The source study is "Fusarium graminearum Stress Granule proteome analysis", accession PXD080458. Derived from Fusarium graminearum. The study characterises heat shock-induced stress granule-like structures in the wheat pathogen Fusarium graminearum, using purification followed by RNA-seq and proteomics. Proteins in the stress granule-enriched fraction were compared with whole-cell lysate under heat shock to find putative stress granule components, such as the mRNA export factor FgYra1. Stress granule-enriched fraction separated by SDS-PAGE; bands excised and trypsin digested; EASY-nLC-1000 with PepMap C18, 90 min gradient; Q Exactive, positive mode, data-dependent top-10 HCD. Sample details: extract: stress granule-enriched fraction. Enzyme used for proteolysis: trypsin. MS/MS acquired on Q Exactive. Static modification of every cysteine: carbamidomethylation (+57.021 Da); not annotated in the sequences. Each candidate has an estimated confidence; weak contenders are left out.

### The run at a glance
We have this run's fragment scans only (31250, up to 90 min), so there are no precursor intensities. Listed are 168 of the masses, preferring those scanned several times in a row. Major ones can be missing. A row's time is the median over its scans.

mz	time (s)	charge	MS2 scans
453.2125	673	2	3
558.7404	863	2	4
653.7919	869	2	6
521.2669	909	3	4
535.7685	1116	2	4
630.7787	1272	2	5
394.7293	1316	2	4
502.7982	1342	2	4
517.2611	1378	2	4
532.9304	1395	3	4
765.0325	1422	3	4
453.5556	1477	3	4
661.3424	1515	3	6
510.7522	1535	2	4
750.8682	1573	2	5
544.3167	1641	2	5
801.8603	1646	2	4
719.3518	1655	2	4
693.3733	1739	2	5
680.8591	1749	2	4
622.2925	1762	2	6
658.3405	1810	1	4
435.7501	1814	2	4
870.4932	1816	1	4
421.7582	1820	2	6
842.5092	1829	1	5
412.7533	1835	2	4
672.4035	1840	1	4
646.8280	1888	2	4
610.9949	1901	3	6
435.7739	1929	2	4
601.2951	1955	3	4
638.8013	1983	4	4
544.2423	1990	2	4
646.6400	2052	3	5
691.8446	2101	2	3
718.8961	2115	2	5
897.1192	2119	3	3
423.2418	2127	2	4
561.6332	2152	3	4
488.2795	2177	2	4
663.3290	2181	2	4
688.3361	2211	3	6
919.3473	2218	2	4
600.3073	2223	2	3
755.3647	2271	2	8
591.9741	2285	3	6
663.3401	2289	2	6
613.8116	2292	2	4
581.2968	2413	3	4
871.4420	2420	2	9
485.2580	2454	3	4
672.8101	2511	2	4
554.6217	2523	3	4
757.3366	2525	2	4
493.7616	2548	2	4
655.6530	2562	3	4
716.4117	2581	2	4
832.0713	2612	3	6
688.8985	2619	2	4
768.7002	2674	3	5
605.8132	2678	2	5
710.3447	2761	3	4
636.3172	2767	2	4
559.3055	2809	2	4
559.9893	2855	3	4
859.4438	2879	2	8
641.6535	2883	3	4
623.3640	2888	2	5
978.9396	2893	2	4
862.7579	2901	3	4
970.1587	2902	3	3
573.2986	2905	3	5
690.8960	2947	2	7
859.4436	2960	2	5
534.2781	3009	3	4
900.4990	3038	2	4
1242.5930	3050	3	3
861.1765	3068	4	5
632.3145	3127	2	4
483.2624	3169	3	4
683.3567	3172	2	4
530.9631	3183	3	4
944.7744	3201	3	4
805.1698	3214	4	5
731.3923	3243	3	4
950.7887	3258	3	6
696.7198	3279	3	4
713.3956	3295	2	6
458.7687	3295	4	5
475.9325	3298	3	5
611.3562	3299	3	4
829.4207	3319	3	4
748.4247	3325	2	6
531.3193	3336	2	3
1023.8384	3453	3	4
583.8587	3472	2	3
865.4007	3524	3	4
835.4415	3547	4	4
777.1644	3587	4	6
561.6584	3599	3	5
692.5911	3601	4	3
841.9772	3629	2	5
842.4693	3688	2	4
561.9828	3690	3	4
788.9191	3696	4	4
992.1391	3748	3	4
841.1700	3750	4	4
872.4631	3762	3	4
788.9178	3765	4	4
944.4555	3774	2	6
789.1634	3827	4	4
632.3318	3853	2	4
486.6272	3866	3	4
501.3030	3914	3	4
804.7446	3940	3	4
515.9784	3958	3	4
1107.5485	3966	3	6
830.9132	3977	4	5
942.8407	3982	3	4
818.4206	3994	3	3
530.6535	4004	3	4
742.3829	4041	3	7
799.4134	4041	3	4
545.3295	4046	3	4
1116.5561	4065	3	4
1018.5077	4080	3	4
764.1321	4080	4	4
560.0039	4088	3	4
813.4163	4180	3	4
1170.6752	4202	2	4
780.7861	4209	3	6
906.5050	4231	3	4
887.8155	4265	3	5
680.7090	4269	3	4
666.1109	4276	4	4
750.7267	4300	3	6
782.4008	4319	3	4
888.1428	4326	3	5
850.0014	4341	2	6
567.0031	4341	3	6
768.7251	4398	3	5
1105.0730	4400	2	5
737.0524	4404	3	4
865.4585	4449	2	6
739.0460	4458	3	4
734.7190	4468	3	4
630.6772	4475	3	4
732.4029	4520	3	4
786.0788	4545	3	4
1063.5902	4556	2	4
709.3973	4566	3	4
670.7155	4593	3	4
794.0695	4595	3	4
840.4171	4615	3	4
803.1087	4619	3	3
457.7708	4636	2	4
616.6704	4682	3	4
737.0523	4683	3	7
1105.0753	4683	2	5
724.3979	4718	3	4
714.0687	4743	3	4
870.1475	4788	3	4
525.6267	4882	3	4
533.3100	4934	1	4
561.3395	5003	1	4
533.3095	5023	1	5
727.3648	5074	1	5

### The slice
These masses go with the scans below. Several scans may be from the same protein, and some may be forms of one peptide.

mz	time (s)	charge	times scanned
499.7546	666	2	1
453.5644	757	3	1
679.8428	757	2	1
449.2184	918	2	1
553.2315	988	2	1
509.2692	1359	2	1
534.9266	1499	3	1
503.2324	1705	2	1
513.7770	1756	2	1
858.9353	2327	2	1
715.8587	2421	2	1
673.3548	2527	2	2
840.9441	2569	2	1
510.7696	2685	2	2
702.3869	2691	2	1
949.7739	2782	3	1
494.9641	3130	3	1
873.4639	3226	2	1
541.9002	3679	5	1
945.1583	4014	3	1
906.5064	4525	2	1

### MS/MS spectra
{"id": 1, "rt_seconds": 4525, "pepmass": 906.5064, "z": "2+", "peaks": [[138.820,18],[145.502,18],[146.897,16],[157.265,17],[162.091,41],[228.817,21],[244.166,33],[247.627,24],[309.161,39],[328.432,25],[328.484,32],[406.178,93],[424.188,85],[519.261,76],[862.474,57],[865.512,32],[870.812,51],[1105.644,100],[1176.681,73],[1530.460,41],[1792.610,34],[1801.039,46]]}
Candidate sequences: no reliable match

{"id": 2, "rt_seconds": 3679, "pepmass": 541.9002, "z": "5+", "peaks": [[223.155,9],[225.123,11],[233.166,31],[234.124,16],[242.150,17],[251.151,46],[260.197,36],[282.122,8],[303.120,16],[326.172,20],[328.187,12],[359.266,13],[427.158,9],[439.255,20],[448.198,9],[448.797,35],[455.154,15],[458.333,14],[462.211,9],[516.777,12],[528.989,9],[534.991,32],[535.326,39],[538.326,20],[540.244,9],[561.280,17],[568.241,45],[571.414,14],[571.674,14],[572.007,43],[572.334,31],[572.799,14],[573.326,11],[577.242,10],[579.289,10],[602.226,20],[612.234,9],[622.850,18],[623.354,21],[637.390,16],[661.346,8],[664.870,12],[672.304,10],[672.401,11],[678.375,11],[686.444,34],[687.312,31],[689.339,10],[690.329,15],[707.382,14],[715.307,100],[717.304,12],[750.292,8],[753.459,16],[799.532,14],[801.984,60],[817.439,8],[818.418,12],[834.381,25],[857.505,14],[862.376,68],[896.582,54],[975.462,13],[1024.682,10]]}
Candidate sequences: unassigned

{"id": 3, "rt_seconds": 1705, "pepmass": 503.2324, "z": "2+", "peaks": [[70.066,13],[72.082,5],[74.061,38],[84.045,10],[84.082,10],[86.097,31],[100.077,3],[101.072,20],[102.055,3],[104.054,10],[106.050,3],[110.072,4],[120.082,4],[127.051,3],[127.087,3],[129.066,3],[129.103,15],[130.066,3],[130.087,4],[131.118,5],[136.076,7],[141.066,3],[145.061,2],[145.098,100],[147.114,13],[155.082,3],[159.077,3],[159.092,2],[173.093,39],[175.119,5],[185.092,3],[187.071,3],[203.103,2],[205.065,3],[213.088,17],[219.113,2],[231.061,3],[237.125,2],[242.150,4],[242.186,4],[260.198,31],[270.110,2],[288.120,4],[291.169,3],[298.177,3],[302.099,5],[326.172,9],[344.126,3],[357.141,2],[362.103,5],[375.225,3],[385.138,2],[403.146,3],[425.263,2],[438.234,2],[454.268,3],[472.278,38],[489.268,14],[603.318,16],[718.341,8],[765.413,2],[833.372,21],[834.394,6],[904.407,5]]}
Candidate sequences:
* TADDMPDLK - secure, 99%
Source protein: Thioredoxin domain-containing protein (FUG_LOCUS541840, A0A2H3HAS4, Gibberella zeae)
Peak identities:
a2 145.098
b2 173.093
y4 472.278
a1 74.061
imm(L/I) 86.097
y2 260.198
y7 833.372
int PD 213.088
y5 603.318
y1-H2O 129.103
imm(P) 70.066
y1 147.114
imm(K-NH3) 84.082
imm(M) 104.054
int PDL 326.172
y6 718.341
y8 904.407
int DDM 362.103
int ADD 302.099
b3 288.120
y2-H2O 242.186
y1-NH3 130.087
int AD-CO 159.077
y3 375.225
b2-H2O 155.082
b4 403.146
y4-H2O 454.268
int DD 231.061
int AD 187.071
int DMP 344.126
int PD-CO 185.092
b4-H2O 385.138
b3-H2O 270.110

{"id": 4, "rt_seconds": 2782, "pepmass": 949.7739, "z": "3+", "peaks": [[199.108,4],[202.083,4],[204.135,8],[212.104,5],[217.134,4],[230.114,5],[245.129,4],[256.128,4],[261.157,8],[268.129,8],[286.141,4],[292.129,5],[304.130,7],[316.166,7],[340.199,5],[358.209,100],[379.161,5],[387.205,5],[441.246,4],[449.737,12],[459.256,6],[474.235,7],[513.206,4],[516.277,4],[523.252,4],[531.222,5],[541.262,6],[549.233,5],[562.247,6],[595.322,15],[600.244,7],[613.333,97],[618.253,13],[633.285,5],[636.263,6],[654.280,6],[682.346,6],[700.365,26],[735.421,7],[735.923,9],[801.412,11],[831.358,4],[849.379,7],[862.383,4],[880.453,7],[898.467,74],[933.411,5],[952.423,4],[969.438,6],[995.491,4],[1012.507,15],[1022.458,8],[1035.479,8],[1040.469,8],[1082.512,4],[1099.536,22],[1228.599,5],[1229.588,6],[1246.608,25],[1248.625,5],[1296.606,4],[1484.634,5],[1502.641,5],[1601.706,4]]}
Candidate sequences:
* SSFGSTSPFAASSSSNVFSNPTSPGTPGGK - secure, 99%
Source protein: Nuclear pore complex component (MDCFG202_LOCUS342253, A0A9N8RHH8, Gibberella zeae)
Peak identities:
y4 358.209
y7 613.333
y10 898.467
y8 700.365
y13 1246.608
y12 1099.536
y7-H2O 595.322
y11 1012.507
y10^2 449.737
y9 801.412
y3 261.157
b11 1040.469
b11-H2O 1022.458
int TSP-H2O 268.129
y2 204.135
int PFA 316.166
int PFAAS 474.235
y10-H2O 880.453
b3-H2O 304.130
b10 969.438
y8-H2O 682.346
y13-NH3 1229.588
y5 459.256
y12-H2O^2 541.262
b7-H2O 636.263
b7 654.280
b16 1502.641
y4-H2O 340.199
y13-H2O 1228.599
int NP 212.104
b16-H2O 1484.634
b4 379.161
int SFG 292.129
int PFAA 387.205
b6-H2O 549.233
int AAS 230.114
int SN 202.083
b17 1601.706
y6 516.277
int TSP 286.141
int PT 199.108
int PGT 256.128
y11-NH3 995.491
int PF 245.129
y12-NH3 1082.512
int PF-CO 217.134
y5-H2O 441.246

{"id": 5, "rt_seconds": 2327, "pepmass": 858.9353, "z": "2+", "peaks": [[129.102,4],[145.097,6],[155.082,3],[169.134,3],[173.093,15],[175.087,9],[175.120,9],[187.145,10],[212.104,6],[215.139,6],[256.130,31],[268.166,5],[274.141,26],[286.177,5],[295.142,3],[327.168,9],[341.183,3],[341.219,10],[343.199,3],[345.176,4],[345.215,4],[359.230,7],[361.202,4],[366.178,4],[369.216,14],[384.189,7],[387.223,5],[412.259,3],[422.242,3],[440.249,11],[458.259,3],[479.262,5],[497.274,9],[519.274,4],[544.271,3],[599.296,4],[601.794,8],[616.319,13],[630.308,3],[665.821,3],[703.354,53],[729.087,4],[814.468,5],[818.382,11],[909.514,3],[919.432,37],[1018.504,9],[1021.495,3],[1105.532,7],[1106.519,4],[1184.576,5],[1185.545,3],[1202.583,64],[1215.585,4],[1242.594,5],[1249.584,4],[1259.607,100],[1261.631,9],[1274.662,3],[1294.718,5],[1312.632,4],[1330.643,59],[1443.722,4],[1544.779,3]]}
Candidate sequences:
* TATIAGPSVTDSPGTWR - secure, 99%
Source protein: Nuclear pore complex component (MDCFG202_LOCUS342253, A0A9N8RHH8, Gibberella zeae)
Peak identities:
y12 1259.607
y11 1202.583
y13 1330.643
y6 703.354
y8 919.432
b3-H2O 256.130
b3 274.141
b2 173.093
b4-H2O 369.216
y5 616.319
y7 818.382
b5-H2O 440.249
int TI-CO 187.145
y9 1018.504
b6-H2O 497.274
y1 175.120
y11^2 601.794
y10 1105.532
a4 359.230
int TI 215.139
a2 145.097
int ATI-H2O 268.166
b4 387.223
int ATI 286.177
y11-H2O 1184.576
y12-NH3 1242.594
y2 361.202
y14 1443.722
y5-NH3 599.296
y13-H2O 1312.632
y4 519.274
y10-H2O^2 544.271
y12^2 630.308
y15 1544.779
int GPSV 341.183
b5 458.259
y11-NH3 1185.545
b2-H2O 155.082
y13^2 665.821
int TIAG 343.199

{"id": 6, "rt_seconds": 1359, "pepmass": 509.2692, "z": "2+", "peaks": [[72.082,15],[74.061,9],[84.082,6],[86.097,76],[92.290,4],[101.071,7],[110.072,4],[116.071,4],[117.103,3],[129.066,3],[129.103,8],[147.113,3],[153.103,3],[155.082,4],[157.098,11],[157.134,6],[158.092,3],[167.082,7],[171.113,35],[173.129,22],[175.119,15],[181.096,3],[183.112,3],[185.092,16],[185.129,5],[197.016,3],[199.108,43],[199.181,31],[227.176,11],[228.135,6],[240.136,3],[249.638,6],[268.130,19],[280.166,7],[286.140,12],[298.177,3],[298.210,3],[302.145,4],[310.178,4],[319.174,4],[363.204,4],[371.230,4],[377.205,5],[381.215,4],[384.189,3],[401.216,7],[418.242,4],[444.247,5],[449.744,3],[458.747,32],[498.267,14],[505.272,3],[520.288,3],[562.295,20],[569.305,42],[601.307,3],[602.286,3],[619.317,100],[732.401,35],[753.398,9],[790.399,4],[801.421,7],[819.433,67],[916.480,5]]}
Candidate sequences:
* TPSLGGSVGSR - secure, 99%
Source protein: Nuclear pore complex component (MDCFG202_LOCUS342253, A0A9N8RHH8, Gibberella zeae)
Peak identities:
y7 619.317
imm(L/I) 86.097
y9 819.433
b2 199.108
y8 732.401
a2 171.113
y10^2 458.747
y6 562.295
b3-H2O 268.130
int PS 185.092
imm(V) 72.082
y1 175.119
b3 286.140
int VG 157.098
a1 74.061
int VG-CO 129.103
int PSL-H2O 280.166
y9-H2O 801.421
y4-NH3 401.216
int PS-H2O 167.082
int LGG 228.135
y10 916.480
y3 319.174
b4-H2O 381.215
y3-NH3 302.145
y4 418.242
y5 505.272
int PSL 298.177
y7-H2O 601.307
y7-NH3 602.286
y1-NH3 158.092
y10-H2O^2 449.744
b2-H2O 181.096

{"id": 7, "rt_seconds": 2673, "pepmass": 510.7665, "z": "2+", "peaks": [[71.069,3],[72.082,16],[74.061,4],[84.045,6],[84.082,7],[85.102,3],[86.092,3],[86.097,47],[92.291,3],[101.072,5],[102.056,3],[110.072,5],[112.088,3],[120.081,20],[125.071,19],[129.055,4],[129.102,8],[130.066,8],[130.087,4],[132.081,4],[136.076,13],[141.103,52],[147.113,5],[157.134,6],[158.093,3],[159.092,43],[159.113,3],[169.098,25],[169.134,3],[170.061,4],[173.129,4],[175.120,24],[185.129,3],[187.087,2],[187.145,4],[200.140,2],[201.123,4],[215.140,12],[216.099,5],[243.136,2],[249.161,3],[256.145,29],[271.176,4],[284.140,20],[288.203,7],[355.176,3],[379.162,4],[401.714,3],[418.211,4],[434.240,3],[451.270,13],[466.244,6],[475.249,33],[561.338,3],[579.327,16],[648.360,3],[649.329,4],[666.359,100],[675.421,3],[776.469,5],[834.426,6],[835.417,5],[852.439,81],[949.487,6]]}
Candidate sequences:
* APWSQYLR - secure, 99%
Source protein: Thioredoxin domain-containing protein (FUG_LOCUS541840, A0A2H3HAS4, Gibberella zeae)
Peak identities:
y5 666.359
y6 852.439
a2 141.103
imm(L/I) 86.097
imm(W) 159.092
y7^2 475.249
int PW-CO 256.145
b2 169.098
y1 175.120
int PW 284.140
y4 579.327
y3 451.270
imm(Y) 136.076
y2 288.203
y7-H2O^2 466.244
imm(Q-NH3) 84.045
y7 949.487
y6-H2O 834.426
y6-NH3 835.417
imm(Q) 101.072
int SQ 216.099
y6-NH3^2 418.211
int SQY 379.162
y2-NH3 271.176
y5-NH3 649.329
y3-NH3 434.240
y1-NH3 158.093
imm(R-NH3) 112.088
b3 355.176

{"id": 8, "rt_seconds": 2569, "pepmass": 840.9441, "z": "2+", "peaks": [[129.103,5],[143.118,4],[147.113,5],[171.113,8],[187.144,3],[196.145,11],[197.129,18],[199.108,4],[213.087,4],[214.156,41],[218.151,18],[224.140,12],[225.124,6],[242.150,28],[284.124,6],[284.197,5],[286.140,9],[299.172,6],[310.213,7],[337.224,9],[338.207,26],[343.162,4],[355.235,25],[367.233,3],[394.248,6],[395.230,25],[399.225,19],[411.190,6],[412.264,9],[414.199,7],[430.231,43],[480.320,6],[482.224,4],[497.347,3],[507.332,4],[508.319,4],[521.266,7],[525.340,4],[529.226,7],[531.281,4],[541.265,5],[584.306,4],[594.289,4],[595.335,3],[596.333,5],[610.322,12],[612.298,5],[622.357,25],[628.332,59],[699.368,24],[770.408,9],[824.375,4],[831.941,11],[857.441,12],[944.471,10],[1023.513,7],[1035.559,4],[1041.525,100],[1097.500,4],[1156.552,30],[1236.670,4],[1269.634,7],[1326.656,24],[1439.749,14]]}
Candidate sequences:
* QLLGLDPSSAAPTPDAK - secure, 99%
Source protein: Nuclear pore complex component (MDCFG202_LOCUS342253, A0A9N8RHH8, Gibberella zeae)
Peak identities:
y11 1041.525
y6 628.332
y4 430.231
a2 214.156
y12 1156.552
b2 242.150
b3-NH3 338.207
b4-NH3 395.230
b6-H2O 622.357
b3 355.235
y14 1326.656
y7 699.368
int LGLD 399.225
y2 218.151
y15 1439.749
b2-H2O 224.140
y9 857.441
y6-H2O 610.322
prec-H2O^2 831.941
y10 944.471
int GLD 286.140
y8 770.408
b3-H2O 337.224
int LG 171.113
y11^2 521.266
y13 1269.634
y11-H2O 1023.513
int PSSAA 414.199
int PTPD 411.190
b4-H2O 394.248
b2-NH3 225.124
int PDA 284.124
int LLG 284.197
y1-H2O 129.103
y1 147.113
b5-H2O 507.332
b11-H2O 1035.559
int LG-CO 143.118
int PTPDA 482.224
b5-NH3 508.319
int DP 213.087
y5 531.281
b5 525.340
int PSSA 343.162
int PT 199.108
a5 497.347

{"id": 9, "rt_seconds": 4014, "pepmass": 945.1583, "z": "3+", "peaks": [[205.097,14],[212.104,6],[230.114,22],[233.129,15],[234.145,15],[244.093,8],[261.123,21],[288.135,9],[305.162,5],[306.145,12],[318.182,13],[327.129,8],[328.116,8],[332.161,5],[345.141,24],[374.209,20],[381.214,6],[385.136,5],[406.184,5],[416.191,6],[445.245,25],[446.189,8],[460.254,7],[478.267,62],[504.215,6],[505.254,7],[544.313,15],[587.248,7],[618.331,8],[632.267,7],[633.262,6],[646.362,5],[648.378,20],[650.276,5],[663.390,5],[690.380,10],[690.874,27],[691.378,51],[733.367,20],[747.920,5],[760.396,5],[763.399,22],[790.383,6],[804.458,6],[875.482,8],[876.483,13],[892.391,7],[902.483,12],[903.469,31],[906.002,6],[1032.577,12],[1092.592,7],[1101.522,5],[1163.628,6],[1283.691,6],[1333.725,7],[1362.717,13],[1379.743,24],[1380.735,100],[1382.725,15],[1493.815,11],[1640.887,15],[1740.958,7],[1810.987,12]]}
Candidate sequences:
* GFTQDTPYIAVFIPGGHGVLN[+0.9840]GIPFSK - secure, 99%
Source protein: D-lactate dehydratase (MDCFG202_LOCUS25471, A0A9N8NBG2, Gibberella zeae)
Peak identities:
y14 1380.735
y4 478.267
int PYIAVF 691.378
y14^2 690.874
int PYIA 445.245
int TQD 345.141
int TQ 230.114
y7 763.399
int PY 261.123
y6 648.378
int PYI 374.209
int PYIAV 544.313
y2 234.145
int PY-CO 233.129
y16 1640.887
b2 205.097
y14-H2O 1362.717
int AVF 318.182
y8 876.483
y18 1810.987
b3 306.145
y10 1032.577
y15 1493.815
b3-H2O 288.135
int QD 244.093
int TQDT 446.189
int TQD-H2O 327.129
y4-H2O 460.254
int PGGHGV 505.254
b6-H2O 632.267
y21^2 1092.592
b8-H2O 892.391
y18^2 906.002
y13 1283.691
int PGG 212.104
b4-H2O 416.191
y3 381.214
int PFS 332.161
int PGGHG 406.184
b6 650.276

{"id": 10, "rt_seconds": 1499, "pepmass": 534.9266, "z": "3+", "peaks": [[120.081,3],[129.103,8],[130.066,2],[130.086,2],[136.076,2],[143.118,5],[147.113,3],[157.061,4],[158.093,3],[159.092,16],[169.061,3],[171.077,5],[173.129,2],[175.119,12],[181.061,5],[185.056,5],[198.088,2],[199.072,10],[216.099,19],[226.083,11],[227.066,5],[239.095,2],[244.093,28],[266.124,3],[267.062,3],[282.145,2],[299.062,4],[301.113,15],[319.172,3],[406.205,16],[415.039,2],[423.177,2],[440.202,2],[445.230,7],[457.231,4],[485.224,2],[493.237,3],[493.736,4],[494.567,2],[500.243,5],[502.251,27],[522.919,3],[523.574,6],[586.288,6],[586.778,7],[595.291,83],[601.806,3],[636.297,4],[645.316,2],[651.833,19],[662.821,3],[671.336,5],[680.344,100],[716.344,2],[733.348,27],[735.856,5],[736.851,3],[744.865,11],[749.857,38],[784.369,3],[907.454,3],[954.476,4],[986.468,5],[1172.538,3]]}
Candidate sequences:
* NEGIWNRPTESGSR - secure, 99%
Source protein: Thioredoxin domain-containing protein (FUG_LOCUS541840, A0A2H3HAS4, Gibberella zeae)
Peak identities:
y12^2 680.344
y10^2 595.291
b2 244.093
y7 733.348
y9^2 502.251
a2 216.099
y11^2 651.833
imm(W) 159.092
y4 406.205
b3 301.113
y1 175.119
y13^2 744.865
b2-H2O 226.083
y10-NH3^2 586.778
y8^2 445.230
y10-H2O^2 586.288
y13-H2O^2 735.856
y12-H2O^2 671.336
y9-NH3 986.468
b2-NH3 227.066
y6 636.297
y9-NH3^2 493.736
int WNR 457.231
y10-NH3 1172.538
y3 319.172
y1-NH3 158.093

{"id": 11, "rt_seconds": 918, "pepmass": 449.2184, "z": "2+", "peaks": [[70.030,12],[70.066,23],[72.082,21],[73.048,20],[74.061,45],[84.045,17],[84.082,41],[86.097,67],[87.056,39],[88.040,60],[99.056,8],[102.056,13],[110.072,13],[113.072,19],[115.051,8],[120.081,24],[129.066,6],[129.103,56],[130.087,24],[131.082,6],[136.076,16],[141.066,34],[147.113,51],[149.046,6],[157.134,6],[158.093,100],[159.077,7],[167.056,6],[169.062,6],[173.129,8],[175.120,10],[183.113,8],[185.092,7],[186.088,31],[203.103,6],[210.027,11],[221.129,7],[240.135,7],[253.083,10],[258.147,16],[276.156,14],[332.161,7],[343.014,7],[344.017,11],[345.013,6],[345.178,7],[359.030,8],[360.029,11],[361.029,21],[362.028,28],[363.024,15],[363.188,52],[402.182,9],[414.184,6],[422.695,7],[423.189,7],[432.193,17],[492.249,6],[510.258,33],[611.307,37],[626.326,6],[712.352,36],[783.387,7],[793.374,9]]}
Candidate sequences:
* NATTFSEK - secure, 99%
Source protein: Nuclear pore complex component (MDCFG202_LOCUS342253, A0A9N8RHH8, Gibberella zeae)
Peak identities:
a2 158.093
y1-H2O 129.103
y3 363.188
y1 147.113
imm(T) 74.061
imm(K-NH3) 84.082
a1 87.056
y5 611.307
y6 712.352
y4 510.258
b2 186.088
imm(F) 120.081
y1-NH3 130.087
imm(E-H2O) 84.045
y2-H2O 258.147
y2 276.156
imm(E) 102.056
y7 783.387
y3-H2O 345.178
y4-H2O 492.249
b2-NH3 169.062

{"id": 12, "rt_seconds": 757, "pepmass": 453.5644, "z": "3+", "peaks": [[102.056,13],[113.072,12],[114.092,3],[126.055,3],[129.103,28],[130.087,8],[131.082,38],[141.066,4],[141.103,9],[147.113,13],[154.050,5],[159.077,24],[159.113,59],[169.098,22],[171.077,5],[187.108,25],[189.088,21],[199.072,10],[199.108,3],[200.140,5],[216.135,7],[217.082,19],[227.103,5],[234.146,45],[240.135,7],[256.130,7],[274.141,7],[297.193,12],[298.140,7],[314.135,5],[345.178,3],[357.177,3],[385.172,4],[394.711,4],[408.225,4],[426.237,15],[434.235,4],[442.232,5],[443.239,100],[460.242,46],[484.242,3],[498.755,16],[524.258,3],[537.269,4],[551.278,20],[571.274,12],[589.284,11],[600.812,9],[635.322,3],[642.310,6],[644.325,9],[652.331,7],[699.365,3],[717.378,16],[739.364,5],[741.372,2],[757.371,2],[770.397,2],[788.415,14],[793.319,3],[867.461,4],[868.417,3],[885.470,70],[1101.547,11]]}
Candidate sequences:
* EKPSEAEEKPSK - secure, 98%
Source protein: Yeast cell wall synthesis Kre9/Knh1-like N-terminal domain-containing protein (FUG_LOCUS431790, A0A2H3FDZ7, Gibberella zeae)
Peak identities:
y2 234.146
y1-H2O 129.103
b3-H2O^2 169.098
y10^2 551.278
y6 717.378
y7 788.415
a1 102.056
y1 147.113
b5 571.274
y10 1101.547
y1-NH3 130.087
y2-H2O 216.135
b2-H2O 240.135
b6 642.310
b4 442.232
int PSE 314.135
int PSEA 385.172
y7^2 394.711
y6-H2O 699.365
int EEKP 484.242
y7-H2O 770.397

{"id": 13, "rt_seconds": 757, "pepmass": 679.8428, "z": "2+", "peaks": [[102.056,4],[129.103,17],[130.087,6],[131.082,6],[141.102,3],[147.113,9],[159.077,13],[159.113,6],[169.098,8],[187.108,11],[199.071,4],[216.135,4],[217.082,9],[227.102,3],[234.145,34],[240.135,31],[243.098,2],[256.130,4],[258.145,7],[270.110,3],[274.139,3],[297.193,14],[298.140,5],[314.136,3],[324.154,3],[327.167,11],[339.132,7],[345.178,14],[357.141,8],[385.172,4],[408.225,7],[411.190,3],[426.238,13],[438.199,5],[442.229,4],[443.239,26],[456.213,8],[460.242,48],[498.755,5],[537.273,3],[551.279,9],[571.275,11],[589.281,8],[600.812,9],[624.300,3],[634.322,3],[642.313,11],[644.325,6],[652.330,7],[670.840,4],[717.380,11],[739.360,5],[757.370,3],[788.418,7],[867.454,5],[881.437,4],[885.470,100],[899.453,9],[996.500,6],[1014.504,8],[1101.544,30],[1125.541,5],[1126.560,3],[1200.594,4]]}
Candidate sequences:
* EKSPEAEEKPSK - uncertain, 45%
* EKPSEAEEKPSK - outside chance, 25%
* something unlisted - outside chance, 30%
Peak identities, taking the likeliest candidate:
y2 234.145
b2-H2O 240.135
y10 1101.544
y1-H2O 129.103
b3 345.178
b6 642.313
b5 571.275
b3-H2O 327.167
y6 717.380
y1 147.113
y10^2 551.279
y8-H2O 899.453
y9 1014.504
b2 258.145
y7 788.418
y1-NH3 130.087
y9-H2O 996.500
int PEA 298.140
b10 1125.541
y9-H2O^2 498.755
y2-H2O 216.135
b4 442.229
a1 102.056
int SPEA 385.172
prec-H2O^2 670.840
b6-H2O 624.300
int SPE 314.136

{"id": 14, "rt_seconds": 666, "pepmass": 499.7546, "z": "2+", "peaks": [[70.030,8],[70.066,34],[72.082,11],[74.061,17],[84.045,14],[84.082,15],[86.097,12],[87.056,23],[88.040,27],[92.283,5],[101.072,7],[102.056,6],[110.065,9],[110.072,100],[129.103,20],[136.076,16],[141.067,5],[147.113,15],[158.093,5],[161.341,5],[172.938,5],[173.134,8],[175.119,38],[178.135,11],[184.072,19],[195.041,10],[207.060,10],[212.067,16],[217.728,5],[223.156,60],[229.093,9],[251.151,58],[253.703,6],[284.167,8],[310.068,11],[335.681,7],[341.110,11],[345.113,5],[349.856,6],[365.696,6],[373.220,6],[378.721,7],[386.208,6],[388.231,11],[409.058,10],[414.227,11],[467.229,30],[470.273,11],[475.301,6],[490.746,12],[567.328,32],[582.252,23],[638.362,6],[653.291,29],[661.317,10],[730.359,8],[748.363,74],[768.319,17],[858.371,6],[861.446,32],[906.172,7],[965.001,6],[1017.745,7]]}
Candidate sequences:
* HLSSADNVR - secure, 99%
Source protein: RNA helicase (FUG_LOCUS296837, A0A4U9FAZ0, Gibberella zeae)
Peak identities:
imm(H) 110.072
y7 748.363
a2 223.156
b2 251.151
y1 175.119
y8 861.446
imm(D) 88.040
imm(N) 87.056
prec-H2O^2 490.746
imm(L/I) 86.097
imm(V) 72.082
y3 388.231
y1-NH3 158.093
Apparently also in the isolation window: NNDADYER (2+), giving b2 229.093, y3 467.229, y4 582.252, y5 653.291, y6 768.319

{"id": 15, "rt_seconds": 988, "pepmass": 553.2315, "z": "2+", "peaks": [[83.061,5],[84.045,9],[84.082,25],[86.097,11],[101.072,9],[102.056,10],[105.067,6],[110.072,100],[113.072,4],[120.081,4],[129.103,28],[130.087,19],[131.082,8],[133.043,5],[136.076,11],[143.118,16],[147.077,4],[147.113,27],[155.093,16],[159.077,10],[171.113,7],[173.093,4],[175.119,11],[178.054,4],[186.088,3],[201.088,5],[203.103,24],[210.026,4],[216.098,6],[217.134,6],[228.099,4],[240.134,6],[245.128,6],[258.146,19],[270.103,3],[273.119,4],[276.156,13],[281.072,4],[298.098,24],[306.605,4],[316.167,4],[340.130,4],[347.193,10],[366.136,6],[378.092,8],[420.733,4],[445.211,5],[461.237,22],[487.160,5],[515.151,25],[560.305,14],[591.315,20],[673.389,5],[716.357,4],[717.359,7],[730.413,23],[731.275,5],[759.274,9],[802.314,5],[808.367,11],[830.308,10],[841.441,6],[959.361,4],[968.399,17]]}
Candidate sequences:
* HCGCPFAEK - secure, 99%
Source protein: Thioredoxin domain-containing protein (FUG_LOCUS541840, A0A2H3HAS4, Gibberella zeae)
Peak identities:
imm(H) 110.072
y1-H2O 129.103
y1 147.113
imm(K-NH3) 84.082
b4 515.151
b2 298.098
y5 591.315
y1-NH3 130.087
y2-H2O 258.146
y8 968.399
y2 276.156
y7 808.367
y3 347.193
imm(E) 102.056
b7 830.308
b6 759.274
imm(E-H2O) 84.045
int CGC 378.092
int PF 245.128
int PF-CO 217.134
a7 802.314
imm(C(cam)) 133.043
a6 731.275
int AE 201.088
int PFAE 445.211
b8 959.361
int AE-CO 173.093
b5^2 306.605
imm(F) 120.081
int PFA 316.167
a2 270.103

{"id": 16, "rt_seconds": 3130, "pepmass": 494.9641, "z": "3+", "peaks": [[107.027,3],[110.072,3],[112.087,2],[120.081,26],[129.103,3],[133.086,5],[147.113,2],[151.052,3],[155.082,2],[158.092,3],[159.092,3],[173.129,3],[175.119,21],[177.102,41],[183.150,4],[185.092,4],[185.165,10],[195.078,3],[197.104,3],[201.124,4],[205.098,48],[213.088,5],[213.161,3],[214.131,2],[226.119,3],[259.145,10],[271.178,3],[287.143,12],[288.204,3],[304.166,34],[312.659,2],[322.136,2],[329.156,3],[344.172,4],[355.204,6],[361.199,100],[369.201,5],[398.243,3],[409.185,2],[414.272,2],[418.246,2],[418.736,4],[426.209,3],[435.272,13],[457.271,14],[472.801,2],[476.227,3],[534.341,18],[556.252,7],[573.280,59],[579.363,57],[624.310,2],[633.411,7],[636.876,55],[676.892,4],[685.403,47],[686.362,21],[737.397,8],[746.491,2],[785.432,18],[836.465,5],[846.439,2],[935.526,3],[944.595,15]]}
Candidate sequences:
* LPDGRPTLVVFLR - secure, 99%
Source protein: Thioredoxin domain-containing protein (FUG_LOCUS541840, A0A2H3HAS4, Gibberella zeae)
Peak identities:
y10^2 579.363
y11^2 636.876
y12^2 685.403
imm(F) 120.081
y1 175.119
y4 534.341
y8 944.595
y12^3 457.271
y3 435.272
b7 737.397
y5 633.411
b7^2 369.201
a2 183.150
y12-NH3^2 676.892
int PDGR 426.209
int DGR 329.156
y2 288.204
y1-NH3 158.092
y2-NH3 271.178
y3-NH3 418.246
int PDGRPT 624.310
y8^2 472.801
imm(R-NH3) 112.087
y6 746.491

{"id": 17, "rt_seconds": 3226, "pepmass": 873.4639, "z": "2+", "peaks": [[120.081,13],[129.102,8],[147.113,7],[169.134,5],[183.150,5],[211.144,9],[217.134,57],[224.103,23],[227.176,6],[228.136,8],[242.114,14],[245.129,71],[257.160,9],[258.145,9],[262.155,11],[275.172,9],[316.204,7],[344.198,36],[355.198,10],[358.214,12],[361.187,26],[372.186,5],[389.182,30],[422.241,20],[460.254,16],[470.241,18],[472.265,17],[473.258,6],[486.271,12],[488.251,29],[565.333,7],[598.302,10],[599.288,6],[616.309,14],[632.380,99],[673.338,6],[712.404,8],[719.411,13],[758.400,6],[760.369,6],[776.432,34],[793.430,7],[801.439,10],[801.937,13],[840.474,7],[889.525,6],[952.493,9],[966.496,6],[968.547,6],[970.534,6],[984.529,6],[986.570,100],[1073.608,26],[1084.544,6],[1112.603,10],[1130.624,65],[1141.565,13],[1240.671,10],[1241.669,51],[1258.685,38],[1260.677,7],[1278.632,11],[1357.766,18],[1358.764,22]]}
Candidate sequences:
* GSPFVQGSPLGSPLFQK - secure, 99%
Source protein: Nuclear pore complex component (MDCFG202_LOCUS342253, A0A9N8RHH8, Gibberella zeae)
Peak identities:
y9 986.570
y5 632.380
int PF 245.129
y11 1130.624
int PF-CO 217.134
y12-NH3 1241.669
y12 1258.685
int PFV 344.198
y7 776.432
b4 389.182
b5 488.251
y10 1073.608
a4 361.187
b3-H2O 224.103
y13 M+1 1358.764
y3 422.241
b5-H2O 470.241
y13 1357.766
a5 460.254
b3 242.114
b6 616.309
y15^2 M+1 801.937
imm(F) 120.081
y6 719.411
int PLFQ 486.271
int PLF 358.214
y11-H2O 1112.603
y12-H2O 1240.671
b6-H2O 598.302
y15^2 801.439
int GSPL 355.198
y2-NH3 258.145
y2-H2O 257.160
y2 275.172
int PL 211.144
b10-H2O 952.493
y1-H2O 129.102
int VQ 228.136
int PLGSPL 565.333
y1 147.113
b8 760.369
b6-NH3 599.288
y8 889.525
y9-H2O 968.547
b7 673.338
int PL-CO 183.150
int VQGS 372.186

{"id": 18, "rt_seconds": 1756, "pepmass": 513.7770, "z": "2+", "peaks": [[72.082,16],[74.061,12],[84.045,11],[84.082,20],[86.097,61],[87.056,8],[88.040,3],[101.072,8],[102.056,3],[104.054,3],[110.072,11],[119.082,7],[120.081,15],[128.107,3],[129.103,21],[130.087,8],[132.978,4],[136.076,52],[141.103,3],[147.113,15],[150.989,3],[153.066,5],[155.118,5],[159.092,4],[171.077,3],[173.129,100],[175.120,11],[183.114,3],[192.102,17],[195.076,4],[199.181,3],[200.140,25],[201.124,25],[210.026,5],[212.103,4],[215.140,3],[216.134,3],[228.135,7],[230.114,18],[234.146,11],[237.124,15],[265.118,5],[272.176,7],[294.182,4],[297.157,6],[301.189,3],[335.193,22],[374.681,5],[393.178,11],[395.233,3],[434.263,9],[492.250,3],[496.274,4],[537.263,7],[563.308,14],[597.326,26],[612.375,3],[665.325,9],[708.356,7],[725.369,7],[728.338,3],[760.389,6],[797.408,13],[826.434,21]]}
Candidate sequences:
* SLTQYVTSK - secure, 99%
Source protein: D-lactate dehydratase (MDCFG202_LOCUS25471, A0A9N8NBG2, Gibberella zeae)
Peak identities:
a2 173.129
imm(L/I) 86.097
imm(Y) 136.076
y5 597.326
b2 201.124
y3 335.193
y7 826.434
y1-H2O 129.103
imm(K-NH3) 84.082
int TQ 230.114
imm(V) 72.082
y1 147.113
imm(T) 74.061
imm(Q-NH3) 84.045
y2 234.146
int TQY 393.178
y4 434.263
y1-NH3 130.087
imm(Q) 101.072
y6-NH3 708.356
int TQ-H2O 212.103
b2-H2O 183.114
int TQYV 492.250
int LT 215.140
y2-H2O 216.134

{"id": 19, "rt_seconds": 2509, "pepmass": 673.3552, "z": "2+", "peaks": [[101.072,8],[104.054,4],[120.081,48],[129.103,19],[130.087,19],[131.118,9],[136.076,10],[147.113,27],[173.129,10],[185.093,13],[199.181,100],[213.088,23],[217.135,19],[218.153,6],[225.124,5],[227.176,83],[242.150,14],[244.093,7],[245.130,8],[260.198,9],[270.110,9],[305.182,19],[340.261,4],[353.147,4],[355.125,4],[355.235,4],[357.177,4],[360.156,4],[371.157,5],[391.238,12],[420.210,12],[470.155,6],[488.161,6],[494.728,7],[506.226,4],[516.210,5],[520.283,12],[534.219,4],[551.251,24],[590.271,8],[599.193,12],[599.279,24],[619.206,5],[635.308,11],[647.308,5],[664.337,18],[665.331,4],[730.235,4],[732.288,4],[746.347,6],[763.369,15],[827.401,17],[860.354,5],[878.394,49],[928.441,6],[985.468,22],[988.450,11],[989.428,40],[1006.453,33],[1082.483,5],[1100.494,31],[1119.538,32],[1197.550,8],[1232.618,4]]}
Candidate sequences: not identified
Several fragments fit a peptide of similar m/z: FPDGTYIMDSAK (2+), giving y1 147.113, b2 245.130, y3 305.182, b3 360.156, y4 420.210, y5 551.251, y6 664.337, y7 827.401, y8 928.441, y9 985.468, y10 1100.494, y11 1197.550

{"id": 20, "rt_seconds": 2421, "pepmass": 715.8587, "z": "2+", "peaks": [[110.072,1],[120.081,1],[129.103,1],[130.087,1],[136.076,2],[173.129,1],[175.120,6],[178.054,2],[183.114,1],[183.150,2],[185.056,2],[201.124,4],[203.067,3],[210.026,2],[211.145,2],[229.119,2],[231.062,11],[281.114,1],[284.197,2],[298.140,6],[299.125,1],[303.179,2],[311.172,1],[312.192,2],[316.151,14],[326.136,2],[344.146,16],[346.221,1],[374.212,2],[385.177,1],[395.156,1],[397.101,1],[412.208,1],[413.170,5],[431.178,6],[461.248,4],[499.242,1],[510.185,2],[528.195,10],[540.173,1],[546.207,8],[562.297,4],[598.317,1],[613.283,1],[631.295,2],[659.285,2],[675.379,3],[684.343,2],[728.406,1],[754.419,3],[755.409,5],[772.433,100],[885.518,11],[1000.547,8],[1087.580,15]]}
Candidate sequences:
* DDLSDIPLTSAQR - secure, 99%
Source protein: Nuclear pore complex component (MDCFG202_LOCUS342253, A0A9N8RHH8, Gibberella zeae)
Peak identities:
y7 772.433
b3 344.146
y10 1087.580
a3 316.151
y8 885.518
b2 231.062
b5-H2O 528.195
b5 546.207
y9 1000.547
b4 431.178
y1 175.120
b4-H2O 413.170
y7-NH3 755.409
int LS 201.124
y4 461.248
y5 562.297
y7-H2O 754.419
a2 203.067
y6 675.379
int DL 229.119
b6 659.285
a6 631.295
b3-H2O 326.136
int PLT 312.192
y3 374.212
int IP 211.145
int IP-CO 183.150
y2 303.179
int LS-CO 173.129
int LS-H2O 183.114

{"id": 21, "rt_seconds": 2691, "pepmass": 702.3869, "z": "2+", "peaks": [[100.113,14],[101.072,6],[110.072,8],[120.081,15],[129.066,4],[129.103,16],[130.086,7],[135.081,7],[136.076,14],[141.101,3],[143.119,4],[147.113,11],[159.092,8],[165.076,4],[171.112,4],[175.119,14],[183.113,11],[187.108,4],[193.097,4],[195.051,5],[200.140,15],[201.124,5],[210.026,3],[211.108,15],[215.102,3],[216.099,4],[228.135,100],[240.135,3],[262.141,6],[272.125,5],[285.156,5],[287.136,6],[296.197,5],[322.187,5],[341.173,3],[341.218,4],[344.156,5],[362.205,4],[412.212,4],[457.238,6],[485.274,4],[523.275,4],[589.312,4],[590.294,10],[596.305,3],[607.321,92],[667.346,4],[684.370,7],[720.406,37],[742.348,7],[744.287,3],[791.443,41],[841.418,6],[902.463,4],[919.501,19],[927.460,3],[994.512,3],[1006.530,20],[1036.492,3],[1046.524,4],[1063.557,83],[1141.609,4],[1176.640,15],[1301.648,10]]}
Candidate sequences:
* LNIGSQALPSTFR - secure, 99%
Source protein: Nuclear pore complex component (MDCFG202_LOCUS342253, A0A9N8RHH8, Gibberella zeae)
Peak identities:
b2 228.135
y5 607.321
y10 1063.557
y7 791.443
y6 720.406
y9 1006.530
y8 919.501
y11 1176.640
b2-NH3 211.108
a2 200.140
imm(F) 120.081
y1 175.119
y5-NH3 590.294
b7 684.370
imm(Q) 101.072
int SQA 287.136
int GSQA 344.156
int NIG 285.156
y2 322.187
b3 341.218
b5 485.274
int IG 171.112
y10-H2O^2 523.275
b7-NH3 667.346
int SQ 216.099
y10-NH3 1046.524
int IG-CO 143.119
y5-H2O 589.312
b6-NH3 596.305

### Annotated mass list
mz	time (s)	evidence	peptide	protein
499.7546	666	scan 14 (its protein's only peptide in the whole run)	HLSSADNVR	RNA helicase (A0A4U9FAZ0) (rests on one peptide)
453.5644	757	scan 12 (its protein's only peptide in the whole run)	EKPSEAEEKPSK	Yeast cell wall synthesis Kre9/Knh1-like N-terminal domain-containing protein (A0A2H3FDZ7) (rests on one peptide)
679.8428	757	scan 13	EKSPEAEEKPSK (only a guess)	-
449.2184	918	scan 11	NATTFSEK	Nuclear pore complex component (A0A9N8RHH8)
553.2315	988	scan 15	HCGCPFAEK	Thioredoxin domain-containing protein (A0A2H3HAS4)
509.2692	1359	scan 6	TPSLGGSVGSR	Nuclear pore complex component (A0A9N8RHH8)
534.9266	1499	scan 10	NEGIWNRPTESGSR	Thioredoxin domain-containing protein (A0A2H3HAS4)
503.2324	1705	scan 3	TADDMPDLK	Thioredoxin domain-containing protein (A0A2H3HAS4)
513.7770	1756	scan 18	SLTQYVTSK	D-lactate dehydratase (A0A9N8NBG2)
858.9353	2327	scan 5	TATIAGPSVTDSPGTWR	Nuclear pore complex component (A0A9N8RHH8)
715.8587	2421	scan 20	DDLSDIPLTSAQR	Nuclear pore complex component (A0A9N8RHH8)
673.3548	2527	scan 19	unknown	-
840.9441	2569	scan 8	QLLGLDPSSAAPTPDAK	Nuclear pore complex component (A0A9N8RHH8)
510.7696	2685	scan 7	APWSQYLR	Thioredoxin domain-containing protein (A0A2H3HAS4)
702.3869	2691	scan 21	LNIGSQALPSTFR	Nuclear pore complex component (A0A9N8RHH8)
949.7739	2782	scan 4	SSFGSTSPFAASSSSNVFSNPTSPGTPGGK	Nuclear pore complex component (A0A9N8RHH8)
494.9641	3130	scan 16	LPDGRPTLVVFLR	Thioredoxin domain-containing protein (A0A2H3HAS4)
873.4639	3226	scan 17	GSPFVQGSPLGSPLFQK	Nuclear pore complex component (A0A9N8RHH8)
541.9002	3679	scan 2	unknown	-
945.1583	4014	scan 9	GFTQDTPYIAVFIPGGHGVLN[+0.9840]GIPFSK	D-lactate dehydratase (A0A9N8NBG2)
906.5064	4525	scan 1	unknown	-

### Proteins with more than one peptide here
- Scans 3, 7, 10, 15 and 16: 5 peptides of Thioredoxin domain-containing protein (FUG_LOCUS541840, A0A2H3HAS4, Gibberella zeae). These scans cover residues 45-74, 154-167 and 190-198 of its 219 residues.
- Scans 4, 5, 6, 8, 11, 17, 20 and 21: 8 peptides of Nuclear pore complex component (MDCFG202_LOCUS342253, A0A9N8RHH8, Gibberella zeae). These scans cover residues 107-123, 135-142, 166-178, 208-237, 247-257, 269-285 and 303-332 of its 357 residues.
- Scans 9 and 18: 2 peptides of D-lactate dehydratase (MDCFG202_LOCUS25471, A0A9N8NBG2, Gibberella zeae). These scans cover residues 25-33 and 141-167 of its 291 residues.